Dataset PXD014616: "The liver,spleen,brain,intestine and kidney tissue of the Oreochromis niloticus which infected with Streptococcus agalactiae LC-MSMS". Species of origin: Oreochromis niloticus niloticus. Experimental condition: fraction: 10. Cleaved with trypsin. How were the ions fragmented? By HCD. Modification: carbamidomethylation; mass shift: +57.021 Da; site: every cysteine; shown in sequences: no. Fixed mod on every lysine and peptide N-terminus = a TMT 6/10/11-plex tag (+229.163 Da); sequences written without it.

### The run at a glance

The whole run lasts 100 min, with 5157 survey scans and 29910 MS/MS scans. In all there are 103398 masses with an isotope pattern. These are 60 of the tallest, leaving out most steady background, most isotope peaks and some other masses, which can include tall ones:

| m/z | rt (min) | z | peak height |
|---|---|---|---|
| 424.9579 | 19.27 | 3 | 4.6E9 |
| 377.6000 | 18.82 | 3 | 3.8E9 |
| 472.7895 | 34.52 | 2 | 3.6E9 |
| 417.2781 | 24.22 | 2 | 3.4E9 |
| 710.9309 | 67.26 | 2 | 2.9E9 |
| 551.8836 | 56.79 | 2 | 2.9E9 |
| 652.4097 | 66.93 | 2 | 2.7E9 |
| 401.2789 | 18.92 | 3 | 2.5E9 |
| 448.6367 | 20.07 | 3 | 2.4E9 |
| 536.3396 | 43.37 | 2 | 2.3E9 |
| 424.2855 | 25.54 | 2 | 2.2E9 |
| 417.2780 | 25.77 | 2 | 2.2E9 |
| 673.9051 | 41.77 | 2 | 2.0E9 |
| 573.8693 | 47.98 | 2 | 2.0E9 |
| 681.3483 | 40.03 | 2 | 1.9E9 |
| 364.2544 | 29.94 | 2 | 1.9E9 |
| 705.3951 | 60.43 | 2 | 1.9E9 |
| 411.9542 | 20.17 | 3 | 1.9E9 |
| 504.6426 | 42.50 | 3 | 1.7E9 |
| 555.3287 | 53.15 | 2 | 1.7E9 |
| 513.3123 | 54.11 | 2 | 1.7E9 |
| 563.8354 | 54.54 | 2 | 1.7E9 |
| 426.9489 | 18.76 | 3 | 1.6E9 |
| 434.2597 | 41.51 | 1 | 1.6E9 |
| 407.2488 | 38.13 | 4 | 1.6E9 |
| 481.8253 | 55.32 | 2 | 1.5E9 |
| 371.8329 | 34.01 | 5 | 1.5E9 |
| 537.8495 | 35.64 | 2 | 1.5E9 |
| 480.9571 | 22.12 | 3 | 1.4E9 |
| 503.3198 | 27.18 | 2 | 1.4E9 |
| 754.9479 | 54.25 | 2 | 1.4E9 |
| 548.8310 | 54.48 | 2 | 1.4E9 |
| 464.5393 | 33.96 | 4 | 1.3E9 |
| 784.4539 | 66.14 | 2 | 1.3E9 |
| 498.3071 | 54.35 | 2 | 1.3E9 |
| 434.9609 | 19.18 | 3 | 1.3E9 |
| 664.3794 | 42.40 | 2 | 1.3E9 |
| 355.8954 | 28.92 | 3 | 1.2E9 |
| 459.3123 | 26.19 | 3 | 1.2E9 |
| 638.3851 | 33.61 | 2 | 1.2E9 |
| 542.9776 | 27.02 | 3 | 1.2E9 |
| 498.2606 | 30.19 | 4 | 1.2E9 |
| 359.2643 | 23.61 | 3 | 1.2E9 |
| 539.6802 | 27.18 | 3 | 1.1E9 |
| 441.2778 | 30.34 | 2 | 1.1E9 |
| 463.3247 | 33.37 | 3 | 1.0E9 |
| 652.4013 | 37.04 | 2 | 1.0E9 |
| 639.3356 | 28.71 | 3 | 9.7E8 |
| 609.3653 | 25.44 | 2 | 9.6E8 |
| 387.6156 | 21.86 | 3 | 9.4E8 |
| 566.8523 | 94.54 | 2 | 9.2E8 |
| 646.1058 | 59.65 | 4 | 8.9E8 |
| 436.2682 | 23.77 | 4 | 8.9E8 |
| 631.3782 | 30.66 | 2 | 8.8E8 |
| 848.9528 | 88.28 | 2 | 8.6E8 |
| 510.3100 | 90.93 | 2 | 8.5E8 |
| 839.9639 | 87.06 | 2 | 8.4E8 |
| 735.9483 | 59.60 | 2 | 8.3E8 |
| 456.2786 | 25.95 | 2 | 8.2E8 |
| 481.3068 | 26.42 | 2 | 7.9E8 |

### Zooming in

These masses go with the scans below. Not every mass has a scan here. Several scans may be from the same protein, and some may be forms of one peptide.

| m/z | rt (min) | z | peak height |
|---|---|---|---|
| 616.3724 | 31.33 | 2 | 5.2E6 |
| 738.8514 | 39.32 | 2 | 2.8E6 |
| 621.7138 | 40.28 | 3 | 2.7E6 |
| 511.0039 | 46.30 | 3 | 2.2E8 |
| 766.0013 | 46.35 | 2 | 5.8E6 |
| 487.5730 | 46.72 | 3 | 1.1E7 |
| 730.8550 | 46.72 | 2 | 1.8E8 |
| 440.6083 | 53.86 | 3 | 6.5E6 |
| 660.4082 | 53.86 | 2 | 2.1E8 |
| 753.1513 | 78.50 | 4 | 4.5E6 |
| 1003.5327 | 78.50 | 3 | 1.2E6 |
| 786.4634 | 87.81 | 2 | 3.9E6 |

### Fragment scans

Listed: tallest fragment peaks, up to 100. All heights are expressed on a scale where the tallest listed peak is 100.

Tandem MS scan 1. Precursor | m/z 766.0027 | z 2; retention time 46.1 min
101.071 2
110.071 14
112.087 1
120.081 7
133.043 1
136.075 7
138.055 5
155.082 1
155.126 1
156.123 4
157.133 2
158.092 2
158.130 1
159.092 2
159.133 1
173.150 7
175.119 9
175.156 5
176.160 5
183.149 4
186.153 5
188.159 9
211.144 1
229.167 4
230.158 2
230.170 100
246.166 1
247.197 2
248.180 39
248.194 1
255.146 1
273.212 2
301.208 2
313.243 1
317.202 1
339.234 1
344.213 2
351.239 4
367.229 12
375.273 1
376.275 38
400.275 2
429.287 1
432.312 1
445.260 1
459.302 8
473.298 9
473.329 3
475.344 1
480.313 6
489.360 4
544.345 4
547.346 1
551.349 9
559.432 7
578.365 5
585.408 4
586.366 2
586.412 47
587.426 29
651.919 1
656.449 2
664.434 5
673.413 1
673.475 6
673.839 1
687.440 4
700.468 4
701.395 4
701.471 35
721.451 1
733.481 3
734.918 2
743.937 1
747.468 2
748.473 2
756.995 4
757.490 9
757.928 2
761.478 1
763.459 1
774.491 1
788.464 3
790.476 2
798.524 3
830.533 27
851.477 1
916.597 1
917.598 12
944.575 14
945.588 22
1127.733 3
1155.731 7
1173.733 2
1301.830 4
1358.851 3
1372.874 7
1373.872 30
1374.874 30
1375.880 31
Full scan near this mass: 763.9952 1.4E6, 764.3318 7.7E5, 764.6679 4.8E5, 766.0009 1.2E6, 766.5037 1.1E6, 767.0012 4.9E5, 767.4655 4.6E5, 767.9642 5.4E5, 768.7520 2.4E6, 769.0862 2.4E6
Best match: KNPFPLK
Probability correct: 99%
Fragment annotation: 230.170 is whole tag, 586.412 is y3, 376.275 is y1, 701.471 is b2, 587.426 is b1, 830.533 is y5, 945.588 is b4, 944.575 is y6, 917.598 is a4, 473.298 is b4(2+), 757.490 is parent-17(2+), 120.081 is imm F, 559.432 is a1, 1155.731 is b6, 673.475 is a2, 578.365 is b6(2+), 489.360 is y2, 756.995 is parent-18(2+), 733.481 is y4, 1127.733 is a6, 798.524 is b3

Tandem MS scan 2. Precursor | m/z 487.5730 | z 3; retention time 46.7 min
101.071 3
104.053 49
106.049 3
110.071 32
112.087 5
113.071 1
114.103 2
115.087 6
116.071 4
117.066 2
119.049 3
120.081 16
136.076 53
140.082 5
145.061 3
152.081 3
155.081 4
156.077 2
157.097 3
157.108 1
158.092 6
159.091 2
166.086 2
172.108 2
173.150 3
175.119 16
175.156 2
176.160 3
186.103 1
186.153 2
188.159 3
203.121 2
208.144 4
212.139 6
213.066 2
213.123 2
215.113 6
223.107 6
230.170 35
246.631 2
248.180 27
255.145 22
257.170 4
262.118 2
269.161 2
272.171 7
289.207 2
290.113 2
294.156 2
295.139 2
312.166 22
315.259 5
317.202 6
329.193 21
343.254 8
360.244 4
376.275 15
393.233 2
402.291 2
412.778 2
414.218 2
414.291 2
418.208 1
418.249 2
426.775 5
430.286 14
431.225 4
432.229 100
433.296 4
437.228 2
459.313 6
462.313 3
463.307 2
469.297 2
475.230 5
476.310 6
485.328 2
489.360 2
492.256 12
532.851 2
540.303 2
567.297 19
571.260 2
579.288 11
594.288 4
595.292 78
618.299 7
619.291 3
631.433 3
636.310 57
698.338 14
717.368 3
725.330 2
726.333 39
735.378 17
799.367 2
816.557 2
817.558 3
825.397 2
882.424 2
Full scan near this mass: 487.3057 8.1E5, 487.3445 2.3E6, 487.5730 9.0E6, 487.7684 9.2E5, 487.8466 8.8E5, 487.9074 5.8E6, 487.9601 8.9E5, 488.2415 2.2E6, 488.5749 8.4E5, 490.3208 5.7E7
Best match: SDYMVGSYGPR
Probability correct: 99%
Fragment annotation: 432.229 is b2, 595.292 is b3, 636.310 is y6, 136.076 is imm Y, 104.053 is imm M, 726.333 is b4, 230.170 is whole tag, 312.166 is y3-17, 255.145 is y2-17, 329.193 is y3, 567.297 is a3, 735.378 is y7, 175.119 is y1, 698.338 is a4, 492.256 is y4, 579.288 is y5, 272.171 is y2, 618.299 is y6-18, 158.092 is y1-17, 317.202 is b1, 112.087 is imm R-17, 475.230 is y4-17, 155.081 is GP internal, 145.061 is GS internal, 157.097 is VG internal, 717.368 is y7-18, 289.207 is a1, 117.066 is GS-28 internal, 414.218 is b2-18, 246.631 is y4(2+), 825.397 is b5, 882.424 is b6, 157.108 is y1-18

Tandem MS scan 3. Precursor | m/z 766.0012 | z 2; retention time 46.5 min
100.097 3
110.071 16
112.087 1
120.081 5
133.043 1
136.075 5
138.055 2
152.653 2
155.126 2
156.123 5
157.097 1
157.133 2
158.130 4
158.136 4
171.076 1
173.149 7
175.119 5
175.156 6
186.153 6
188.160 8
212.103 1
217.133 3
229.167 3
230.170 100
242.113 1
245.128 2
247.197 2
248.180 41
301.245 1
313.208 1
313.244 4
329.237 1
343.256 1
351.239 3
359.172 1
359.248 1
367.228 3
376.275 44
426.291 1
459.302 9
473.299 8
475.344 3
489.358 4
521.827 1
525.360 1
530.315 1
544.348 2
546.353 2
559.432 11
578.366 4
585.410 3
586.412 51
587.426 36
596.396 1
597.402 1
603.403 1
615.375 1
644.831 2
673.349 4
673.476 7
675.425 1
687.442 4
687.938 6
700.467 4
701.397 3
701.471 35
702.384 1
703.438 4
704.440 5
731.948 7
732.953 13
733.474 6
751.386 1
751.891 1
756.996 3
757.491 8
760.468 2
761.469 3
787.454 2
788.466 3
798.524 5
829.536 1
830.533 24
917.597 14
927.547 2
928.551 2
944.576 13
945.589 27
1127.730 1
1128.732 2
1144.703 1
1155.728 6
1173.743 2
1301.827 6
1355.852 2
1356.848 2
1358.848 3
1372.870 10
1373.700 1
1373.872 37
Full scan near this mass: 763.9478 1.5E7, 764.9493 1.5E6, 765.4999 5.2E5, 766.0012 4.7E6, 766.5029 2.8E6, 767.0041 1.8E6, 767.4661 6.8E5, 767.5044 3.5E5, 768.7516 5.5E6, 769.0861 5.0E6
The same precursor as scan 1 and at about the same time. Recurring here: that scan's b6, b6(2+), y1, y2, y3, y4, y5 and y6.
Best match: KNPFPLK
Probability correct: 99%
Fragment annotation: 230.170 is whole tag, 586.412 is y3, 376.275 is y1, 587.426 is b1, 701.471 is b2, 945.589 is b4, 830.533 is y5, 917.597 is a4, 944.576 is y6, 559.432 is a1, 473.299 is b4(2+), 757.491 is parent-17(2+), 673.476 is a2, 1155.728 is b6, 733.474 is y4, 120.081 is imm F, 798.524 is b3, 578.366 is b6(2+), 489.358 is y2, 756.996 is parent-18(2+), 217.133 is PF-28 internal, 928.551 is y6-17 13C, 927.547 is y6-17, 245.128 is PF internal, 1127.730 is a6, 212.103 is NP internal, 521.827 is b5(2+), 359.172 is NPF internal, 359.248 is y1-17

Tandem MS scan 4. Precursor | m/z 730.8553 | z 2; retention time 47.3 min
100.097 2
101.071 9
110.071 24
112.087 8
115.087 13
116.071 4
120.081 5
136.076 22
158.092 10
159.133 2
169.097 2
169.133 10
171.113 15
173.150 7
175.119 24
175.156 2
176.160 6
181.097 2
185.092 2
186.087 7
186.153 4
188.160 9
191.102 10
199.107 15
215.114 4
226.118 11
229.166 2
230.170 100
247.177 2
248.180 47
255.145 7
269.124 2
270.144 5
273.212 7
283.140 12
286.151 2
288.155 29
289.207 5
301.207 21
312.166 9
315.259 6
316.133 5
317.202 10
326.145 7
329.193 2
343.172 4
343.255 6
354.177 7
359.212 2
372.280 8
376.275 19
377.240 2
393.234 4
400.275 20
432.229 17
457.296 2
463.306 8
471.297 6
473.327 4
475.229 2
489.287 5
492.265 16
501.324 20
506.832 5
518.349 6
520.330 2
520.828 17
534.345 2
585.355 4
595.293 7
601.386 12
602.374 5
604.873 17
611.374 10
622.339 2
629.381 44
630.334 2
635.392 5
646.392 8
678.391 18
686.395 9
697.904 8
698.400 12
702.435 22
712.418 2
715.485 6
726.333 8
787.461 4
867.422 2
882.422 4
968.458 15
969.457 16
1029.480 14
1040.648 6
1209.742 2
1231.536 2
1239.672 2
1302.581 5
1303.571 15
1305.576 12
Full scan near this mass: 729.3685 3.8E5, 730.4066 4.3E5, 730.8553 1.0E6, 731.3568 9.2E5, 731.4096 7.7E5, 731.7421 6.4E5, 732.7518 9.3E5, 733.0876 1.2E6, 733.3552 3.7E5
Same neutral mass as scan 2, in a different charge state. Recurring here: scan 2's b1, b2, b3, b4, b6, y1 and y3.
Best match: SDYMVGSYGPR
Probability correct: 99%
Fragment annotation: 230.170 is whole tag, 175.119 is y1, 136.076 is imm Y, 432.229 is b2, 969.457 is b7, 1029.480 is y9, 317.202 is b1, 158.092 is y1-17, 312.166 is y3-17, 726.333 is b4, 112.087 is imm R-17, 595.293 is b3, 255.145 is y2-17, 289.207 is a1, 882.422 is b6, 475.229 is y4-17, 329.193 is y3

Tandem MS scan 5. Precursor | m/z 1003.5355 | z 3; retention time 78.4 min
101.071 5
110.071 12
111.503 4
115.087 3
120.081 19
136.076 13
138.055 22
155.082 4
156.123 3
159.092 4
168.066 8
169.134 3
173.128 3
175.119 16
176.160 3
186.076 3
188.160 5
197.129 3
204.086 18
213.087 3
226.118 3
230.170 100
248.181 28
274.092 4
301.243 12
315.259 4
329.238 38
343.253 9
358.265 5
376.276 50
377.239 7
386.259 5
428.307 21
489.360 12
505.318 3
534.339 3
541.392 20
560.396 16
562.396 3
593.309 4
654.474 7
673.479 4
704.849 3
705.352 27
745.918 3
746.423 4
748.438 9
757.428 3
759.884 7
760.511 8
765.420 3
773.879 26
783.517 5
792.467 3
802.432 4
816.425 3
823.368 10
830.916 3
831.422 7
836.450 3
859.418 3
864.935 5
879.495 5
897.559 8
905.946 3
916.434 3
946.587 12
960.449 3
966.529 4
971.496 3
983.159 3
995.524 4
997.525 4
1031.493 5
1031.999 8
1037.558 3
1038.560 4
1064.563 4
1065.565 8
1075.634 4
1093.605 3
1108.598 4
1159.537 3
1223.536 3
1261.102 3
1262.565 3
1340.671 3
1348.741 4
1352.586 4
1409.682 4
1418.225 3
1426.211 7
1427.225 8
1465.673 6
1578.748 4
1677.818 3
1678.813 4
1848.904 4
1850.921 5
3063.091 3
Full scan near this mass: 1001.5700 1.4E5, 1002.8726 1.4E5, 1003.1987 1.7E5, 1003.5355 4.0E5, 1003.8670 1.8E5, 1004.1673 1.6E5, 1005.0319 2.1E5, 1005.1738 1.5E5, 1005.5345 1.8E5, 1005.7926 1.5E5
Best match: FTDDDKNDHLSWEWSLAIK via the M+1 peak
Probability correct: 99%
Fragment annotation: 230.170 is whole tag, 376.276 is y1, 705.352 is b8(2+), 773.879 is b9(2+), 120.081 is imm F, 560.396 is y3, 946.587 is y6, 110.071 is imm H, 489.360 is y2, 823.368 is b5, 760.511 is y5, 1031.999 is b13(2+) 13C, 377.239 is b1, 1031.493 is b13(2+), 864.935 is b11-18(2+), 358.265 is y1-18, 1075.634 is y7, 1409.682 is b8, 593.309 is b3, 673.479 is y4, 1348.741 is y9, 997.525 is parent-17(3+), 159.092 is imm W, 1159.537 is b15-17(2+)

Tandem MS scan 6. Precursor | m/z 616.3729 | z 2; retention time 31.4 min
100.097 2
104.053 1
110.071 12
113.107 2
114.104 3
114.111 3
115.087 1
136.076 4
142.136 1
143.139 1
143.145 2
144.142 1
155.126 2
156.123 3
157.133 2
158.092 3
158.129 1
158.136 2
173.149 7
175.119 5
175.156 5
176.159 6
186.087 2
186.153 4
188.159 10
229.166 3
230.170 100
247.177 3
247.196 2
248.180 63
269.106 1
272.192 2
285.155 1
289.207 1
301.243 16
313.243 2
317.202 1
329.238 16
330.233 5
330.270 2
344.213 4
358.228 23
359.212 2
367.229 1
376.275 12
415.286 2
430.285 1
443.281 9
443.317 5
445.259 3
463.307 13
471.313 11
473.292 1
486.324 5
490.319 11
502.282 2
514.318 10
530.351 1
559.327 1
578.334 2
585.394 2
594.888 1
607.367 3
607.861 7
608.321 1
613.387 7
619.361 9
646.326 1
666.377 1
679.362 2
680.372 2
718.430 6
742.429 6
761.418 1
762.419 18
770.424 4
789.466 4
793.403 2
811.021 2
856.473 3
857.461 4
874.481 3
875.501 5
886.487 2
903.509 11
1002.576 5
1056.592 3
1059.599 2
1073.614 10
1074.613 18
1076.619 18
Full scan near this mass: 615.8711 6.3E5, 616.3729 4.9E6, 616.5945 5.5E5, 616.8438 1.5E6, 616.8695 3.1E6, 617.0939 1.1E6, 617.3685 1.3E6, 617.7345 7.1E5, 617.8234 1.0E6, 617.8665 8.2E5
Best match: VNAVENK
Probability correct: 99%
Fragment annotation: 230.170 is whole tag, 329.238 is b1, 301.243 is a1, 376.275 is y1, 903.509 is y6, 490.319 is y2, 514.318 is b3, 443.281 is b2, 619.361 is y3, 607.861 is parent-17(2+), 613.387 is b4, 742.429 is b5, 718.430 is y4, 486.324 is a3, 789.466 is y5, 856.473 is b6, 607.367 is parent-18(2+), 585.394 is a4, 415.286 is a2, 886.487 is y6-17, 473.292 is y2-17, 285.155 is NAV internal

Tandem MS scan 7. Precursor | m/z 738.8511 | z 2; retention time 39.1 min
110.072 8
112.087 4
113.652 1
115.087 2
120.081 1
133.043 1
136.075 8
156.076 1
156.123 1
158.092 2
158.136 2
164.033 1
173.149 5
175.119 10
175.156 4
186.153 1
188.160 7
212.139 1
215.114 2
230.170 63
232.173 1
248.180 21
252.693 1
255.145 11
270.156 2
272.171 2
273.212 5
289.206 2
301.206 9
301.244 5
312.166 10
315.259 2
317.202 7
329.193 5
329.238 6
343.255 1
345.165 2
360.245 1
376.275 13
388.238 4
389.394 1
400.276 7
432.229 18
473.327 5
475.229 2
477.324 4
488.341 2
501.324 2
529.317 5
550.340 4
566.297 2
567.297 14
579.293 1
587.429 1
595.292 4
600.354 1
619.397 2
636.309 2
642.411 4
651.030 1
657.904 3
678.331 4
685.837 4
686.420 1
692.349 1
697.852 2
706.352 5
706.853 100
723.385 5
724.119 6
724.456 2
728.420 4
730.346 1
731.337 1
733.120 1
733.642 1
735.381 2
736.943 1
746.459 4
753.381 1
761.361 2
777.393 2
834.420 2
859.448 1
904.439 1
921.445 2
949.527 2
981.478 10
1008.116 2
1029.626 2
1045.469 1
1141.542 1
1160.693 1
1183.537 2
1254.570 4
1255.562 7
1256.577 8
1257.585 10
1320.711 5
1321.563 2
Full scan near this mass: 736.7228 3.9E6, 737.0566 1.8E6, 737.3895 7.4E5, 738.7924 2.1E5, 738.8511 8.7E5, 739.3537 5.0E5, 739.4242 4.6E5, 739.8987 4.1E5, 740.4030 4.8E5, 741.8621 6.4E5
Against scan 2, the neutral mass is about 15.99 Da heavier. The peaks in common include scan 2's b2, b3, y1, y2, y3, y5, y6 and y7.
Best match: SDYM(+15.99)VGSYGPR
Probability correct: 99%
Fragment annotation: 706.853 is parent-64(2+), 230.170 is whole tag, 432.229 is b2, 567.297 is a3, 255.145 is y2-17, 312.166 is y3-17, 981.478 is y9-64, 175.119 is y1, 136.075 is imm Y, 317.202 is b1, 329.193 is y3, 678.331 is b4-64, 595.292 is b3, 112.087 is imm R-17, 158.092 is y1-17, 272.171 is y2, 289.206 is a1, 735.381 is y7, 777.393 is b5-64, 834.420 is b6-64, 636.309 is y6, 921.445 is b7-64, 475.229 is y4-17, 1141.542 is b9-64, 1045.469 is y9, 579.293 is y5

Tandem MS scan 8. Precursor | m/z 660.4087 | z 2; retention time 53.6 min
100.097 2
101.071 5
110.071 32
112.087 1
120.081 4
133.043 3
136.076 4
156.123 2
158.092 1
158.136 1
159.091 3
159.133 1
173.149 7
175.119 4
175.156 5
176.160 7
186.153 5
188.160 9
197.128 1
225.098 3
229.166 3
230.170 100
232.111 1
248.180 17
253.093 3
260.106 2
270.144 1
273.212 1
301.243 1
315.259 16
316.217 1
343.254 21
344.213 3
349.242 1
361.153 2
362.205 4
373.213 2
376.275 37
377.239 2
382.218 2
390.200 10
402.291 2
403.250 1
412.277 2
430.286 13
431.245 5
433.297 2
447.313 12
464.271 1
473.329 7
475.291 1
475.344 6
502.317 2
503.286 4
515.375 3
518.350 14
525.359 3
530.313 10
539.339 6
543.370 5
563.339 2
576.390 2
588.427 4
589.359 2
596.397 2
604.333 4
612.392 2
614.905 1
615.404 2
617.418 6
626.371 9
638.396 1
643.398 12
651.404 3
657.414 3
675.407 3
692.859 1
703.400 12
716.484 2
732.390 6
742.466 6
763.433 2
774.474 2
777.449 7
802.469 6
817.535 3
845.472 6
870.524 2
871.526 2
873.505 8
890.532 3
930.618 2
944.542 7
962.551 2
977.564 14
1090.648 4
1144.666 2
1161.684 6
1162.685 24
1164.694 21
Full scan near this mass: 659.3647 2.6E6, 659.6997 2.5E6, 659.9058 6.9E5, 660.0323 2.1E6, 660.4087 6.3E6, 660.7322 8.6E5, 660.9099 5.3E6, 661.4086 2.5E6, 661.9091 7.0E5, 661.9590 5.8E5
Best match: CLTQLVK
Probability correct: 99%
Fragment annotation: 230.170 is whole tag, 376.275 is y1, 390.200 is b1, 944.542 is b6, 732.390 is b4, 475.344 is y2, 845.472 is b5, 101.071 is imm Q, 362.205 is a1, 588.427 is y3, 604.333 is b3, 503.286 is b2, 817.535 is y5, 651.404 is parent-18(2+), 133.043 is imm C(cam), 930.618 is y6, 716.484 is y4, 475.291 is a2

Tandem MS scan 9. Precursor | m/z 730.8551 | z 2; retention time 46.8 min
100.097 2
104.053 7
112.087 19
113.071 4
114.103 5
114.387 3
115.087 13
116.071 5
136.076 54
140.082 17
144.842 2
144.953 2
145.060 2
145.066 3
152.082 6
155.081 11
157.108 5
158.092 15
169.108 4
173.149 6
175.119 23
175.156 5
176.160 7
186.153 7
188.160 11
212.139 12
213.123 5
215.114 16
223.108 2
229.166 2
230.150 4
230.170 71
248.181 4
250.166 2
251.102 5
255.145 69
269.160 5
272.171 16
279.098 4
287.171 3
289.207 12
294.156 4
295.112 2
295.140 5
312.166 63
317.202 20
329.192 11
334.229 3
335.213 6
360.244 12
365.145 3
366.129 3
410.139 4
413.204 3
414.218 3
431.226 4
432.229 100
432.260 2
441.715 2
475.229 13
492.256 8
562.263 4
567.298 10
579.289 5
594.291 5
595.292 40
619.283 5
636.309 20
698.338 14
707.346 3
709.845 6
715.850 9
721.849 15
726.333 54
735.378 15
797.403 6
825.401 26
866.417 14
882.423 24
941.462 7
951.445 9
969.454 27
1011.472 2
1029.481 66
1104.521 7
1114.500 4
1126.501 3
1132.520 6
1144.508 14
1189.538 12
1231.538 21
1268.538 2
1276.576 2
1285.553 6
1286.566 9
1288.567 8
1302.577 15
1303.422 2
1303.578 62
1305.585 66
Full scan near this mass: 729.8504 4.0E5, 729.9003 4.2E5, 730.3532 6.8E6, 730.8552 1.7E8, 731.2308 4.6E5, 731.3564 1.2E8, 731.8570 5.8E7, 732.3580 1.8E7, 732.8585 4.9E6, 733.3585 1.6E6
Same precursor as scan 4 and at about the same time. Recurring here: that scan's b2, b3, b4, b6, b7, y1, y3 and y9.
Best match: SDYMVGSYGPR
Probability correct: 99%
Fragment annotation: 432.229 is b2, 230.170 is whole tag, 255.145 is y2-17, 1029.481 is y9, 312.166 is y3-17, 726.333 is b4, 136.076 is imm Y, 595.292 is b3, 969.454 is b7, 825.401 is b5, 882.423 is b6, 175.119 is y1, 636.309 is y6, 317.202 is b1, 112.087 is imm R-17, 272.171 is y2, 158.092 is y1-17, 735.378 is y7, 721.849 is parent-18(2+), 1144.508 is y10, 866.417 is y8, 698.338 is a4, 475.229 is y4-17, 289.207 is a1, 1189.538 is b9, 155.081 is GP internal, 329.192 is y3, 567.298 is a3, 951.445 is b7-18, 492.256 is y4, 104.053 is imm M, 1104.521 is a8, 941.462 is a7, 1132.520 is b8, 797.403 is a5, 619.283 is y6-17, 251.102 is SY internal, 579.289 is y5, 157.108 is y1-18, 1114.500 is b8-18, 562.263 is y5-17, 410.139 is DYM internal, 279.098 is DY internal, 414.218 is b2-18, 365.145 is GSYG internal, 1126.501 is y10-18, 295.112 is YM internal, 145.060 is GS internal, 223.108 is SY-28 internal, 1011.472 is y9-18

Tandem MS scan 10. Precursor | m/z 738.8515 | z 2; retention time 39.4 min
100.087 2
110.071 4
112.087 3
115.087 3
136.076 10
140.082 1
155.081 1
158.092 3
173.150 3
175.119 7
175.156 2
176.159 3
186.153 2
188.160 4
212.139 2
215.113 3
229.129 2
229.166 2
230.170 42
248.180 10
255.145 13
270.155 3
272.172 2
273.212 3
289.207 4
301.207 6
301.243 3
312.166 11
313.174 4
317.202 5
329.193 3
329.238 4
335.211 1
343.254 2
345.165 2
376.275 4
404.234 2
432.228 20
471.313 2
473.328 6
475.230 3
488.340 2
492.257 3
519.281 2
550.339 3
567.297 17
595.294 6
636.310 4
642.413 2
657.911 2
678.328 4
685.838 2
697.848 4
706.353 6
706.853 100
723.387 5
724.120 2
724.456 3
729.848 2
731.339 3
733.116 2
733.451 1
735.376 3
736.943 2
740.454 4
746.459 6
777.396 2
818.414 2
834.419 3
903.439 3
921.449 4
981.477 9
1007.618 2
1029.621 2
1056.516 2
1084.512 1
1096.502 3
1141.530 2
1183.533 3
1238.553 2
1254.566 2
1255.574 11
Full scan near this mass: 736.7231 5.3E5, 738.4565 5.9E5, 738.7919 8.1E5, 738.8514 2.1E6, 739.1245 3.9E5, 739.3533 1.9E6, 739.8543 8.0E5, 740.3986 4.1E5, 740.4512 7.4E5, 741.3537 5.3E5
The same precursor as scan 7 and at about the same time. Recurring here: scan 7's b1, b2, b3, y1, y2, y3, y6 and y7.
Best match: SDYM(+15.99)VGSYGPR
Probability correct: 99%
Fragment annotation: 706.853 is parent-64(2+), 230.170 is whole tag, 432.228 is b2, 567.297 is a3, 255.145 is y2-17, 312.166 is y3-17, 136.076 is imm Y, 981.477 is y9-64, 175.119 is y1, 595.294 is b3, 317.202 is b1, 289.207 is a1, 921.449 is b7-64, 636.310 is y6, 678.328 is b4-64, 112.087 is imm R-17, 158.092 is y1-17, 735.376 is y7, 475.230 is y4-17, 1096.502 is y10-64, 492.257 is y4, 329.193 is y3, 834.419 is b6-64, 729.848 is parent-18(2+), 777.396 is b5-64, 272.172 is y2, 404.234 is a2, 818.414 is y8-64, 1141.530 is b9-64, 1084.512 is b8-64

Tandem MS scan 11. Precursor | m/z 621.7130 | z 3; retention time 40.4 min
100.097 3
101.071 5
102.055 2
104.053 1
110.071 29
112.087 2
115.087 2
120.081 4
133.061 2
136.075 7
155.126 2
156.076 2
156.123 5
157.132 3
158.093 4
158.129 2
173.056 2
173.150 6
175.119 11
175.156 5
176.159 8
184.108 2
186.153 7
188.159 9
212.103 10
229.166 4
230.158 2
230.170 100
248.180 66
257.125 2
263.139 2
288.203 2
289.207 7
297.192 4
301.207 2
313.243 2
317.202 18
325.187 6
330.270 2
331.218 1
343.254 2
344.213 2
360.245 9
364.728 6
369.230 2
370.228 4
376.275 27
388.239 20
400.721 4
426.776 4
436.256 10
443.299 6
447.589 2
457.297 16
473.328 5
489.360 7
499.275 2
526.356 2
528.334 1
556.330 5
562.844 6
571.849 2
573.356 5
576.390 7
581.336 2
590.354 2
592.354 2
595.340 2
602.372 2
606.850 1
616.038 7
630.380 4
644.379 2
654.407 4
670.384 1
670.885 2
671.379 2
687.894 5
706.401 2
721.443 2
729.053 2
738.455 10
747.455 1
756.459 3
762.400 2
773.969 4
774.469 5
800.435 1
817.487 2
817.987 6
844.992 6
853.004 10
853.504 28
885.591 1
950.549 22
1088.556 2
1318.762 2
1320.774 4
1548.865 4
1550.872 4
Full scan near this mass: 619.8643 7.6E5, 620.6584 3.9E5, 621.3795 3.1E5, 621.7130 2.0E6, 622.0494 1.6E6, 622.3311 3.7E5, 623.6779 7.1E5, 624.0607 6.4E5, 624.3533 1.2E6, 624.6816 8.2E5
Best match: SAPAKPNYSLK
Probability correct: 99%
Fragment annotation: 230.170 is whole tag, 853.504 is y5, 376.275 is y1, 950.549 is y6, 388.239 is b2, 317.202 is b1, 457.297 is b5(2+), 738.455 is y9(2+), 360.245 is a2, 489.360 is y2, 136.075 is imm Y, 616.038 is parent-17(3+), 289.207 is a1, 576.390 is y3, 562.844 is b7(2+), 774.469 is y10(2+) 13C, 687.894 is b9(2+), 556.330 is b4, 773.969 is y10(2+), 654.407 is y7(2+), 370.228 is y4(2+), 721.443 is y4-18, 526.356 is PAK internal, 644.379 is b8(2+), 528.334 is a4

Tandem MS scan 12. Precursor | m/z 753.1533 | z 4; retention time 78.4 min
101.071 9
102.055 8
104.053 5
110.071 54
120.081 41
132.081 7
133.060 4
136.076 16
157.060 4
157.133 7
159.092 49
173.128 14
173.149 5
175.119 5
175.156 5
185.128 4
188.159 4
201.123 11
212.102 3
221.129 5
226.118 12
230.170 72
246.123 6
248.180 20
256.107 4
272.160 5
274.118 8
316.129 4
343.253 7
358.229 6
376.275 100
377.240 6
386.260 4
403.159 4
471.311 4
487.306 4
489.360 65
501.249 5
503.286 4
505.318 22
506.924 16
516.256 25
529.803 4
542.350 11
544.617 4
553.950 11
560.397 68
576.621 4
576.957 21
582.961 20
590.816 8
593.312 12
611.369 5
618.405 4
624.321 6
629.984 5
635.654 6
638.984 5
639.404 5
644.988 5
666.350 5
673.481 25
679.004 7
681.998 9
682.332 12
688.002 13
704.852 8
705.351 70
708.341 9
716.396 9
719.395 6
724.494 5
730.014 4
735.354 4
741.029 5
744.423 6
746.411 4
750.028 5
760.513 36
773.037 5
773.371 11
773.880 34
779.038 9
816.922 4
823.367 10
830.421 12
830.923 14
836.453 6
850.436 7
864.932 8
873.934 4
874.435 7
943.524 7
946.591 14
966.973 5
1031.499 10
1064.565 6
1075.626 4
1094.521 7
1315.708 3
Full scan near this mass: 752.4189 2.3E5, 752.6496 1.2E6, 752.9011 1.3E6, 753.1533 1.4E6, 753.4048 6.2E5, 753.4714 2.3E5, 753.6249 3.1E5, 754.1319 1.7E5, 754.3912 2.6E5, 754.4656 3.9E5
Best match: FTDDDKNDHLSWEWSLAIK via the M+2 peak
Probability correct: 99%
Fragment annotation: 376.275 is y1, 230.170 is whole tag, 705.351 is b8(2+), 560.397 is y3, 489.360 is y2, 110.071 is imm H, 159.092 is imm W, 120.081 is imm F, 760.513 is y5, 773.880 is b9(2+), 516.256 is b9(3+), 673.481 is y4, 582.961 is b11(3+), 173.128 is LS-28 internal, 830.923 is b10(2+) 13C, 946.591 is y6, 688.002 is b13(3+), 830.421 is b10(2+), 593.312 is b3, 553.950 is b10(3+), 201.123 is LS internal, 823.367 is b5, 1031.499 is b13(2+), 708.341 is b4, 779.038 is b15(3+), 102.055 is imm E, 274.118 is SW internal, 864.932 is b11-18(2+), 590.816 is b6(2+), 157.133 is LA-28 internal, 874.435 is b11(2+) 13C, 246.123 is SW-28 internal, 377.240 is b1, 966.973 is b12(2+), 750.028 is b14(3+), 644.988 is b12(3+), 272.160 is SLA internal, 403.159 is SWE internal, 316.129 is WE internal, 529.803 is y7-17(2+), 256.107 is SW-18 internal, 873.934 is b11(2+), 185.128 is LA internal, 1075.626 is y7

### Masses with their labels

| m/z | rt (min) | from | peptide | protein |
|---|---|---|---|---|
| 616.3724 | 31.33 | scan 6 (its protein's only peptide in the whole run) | VNAVENK | Si:dkey-74k8.3 (A0A669F342) (rests on one peptide) |
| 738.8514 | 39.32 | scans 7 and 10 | SDYM(+15.99)VGSYGPR | ARHGDIA |
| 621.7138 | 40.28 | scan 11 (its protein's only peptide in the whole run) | SAPAKPNYSLK | WDR5 (rests on one peptide) |
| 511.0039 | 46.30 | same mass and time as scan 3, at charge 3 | KNPFPLK | ARHGDIA |
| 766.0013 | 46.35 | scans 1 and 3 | KNPFPLK | ARHGDIA |
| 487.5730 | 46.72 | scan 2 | SDYMVGSYGPR | ARHGDIA |
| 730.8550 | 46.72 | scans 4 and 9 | SDYMVGSYGPR | ARHGDIA |
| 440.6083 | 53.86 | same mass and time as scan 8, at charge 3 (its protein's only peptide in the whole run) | CLTQLVK | DYNLT3 (rests on one peptide) |
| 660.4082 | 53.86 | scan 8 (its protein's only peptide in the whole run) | CLTQLVK | DYNLT3 (rests on one peptide) |
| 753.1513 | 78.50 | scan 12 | FTDDDKNDHLSWEWSLAIK via the M+2 peak | ARHGDIA |
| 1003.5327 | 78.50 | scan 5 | FTDDDKNDHLSWEWSLAIK via the M+1 peak | ARHGDIA |
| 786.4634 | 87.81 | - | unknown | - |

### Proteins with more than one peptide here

- Scans 1, 2, 3, 4, 5, 7, 9, 10 and 12: 3 peptides of Rho GDP-dissociation inhibitor 1 (ARHGDIA, A0A669ESU4). These scans cover residues 100-106, 143-153 and 183-201 of its 206 residues.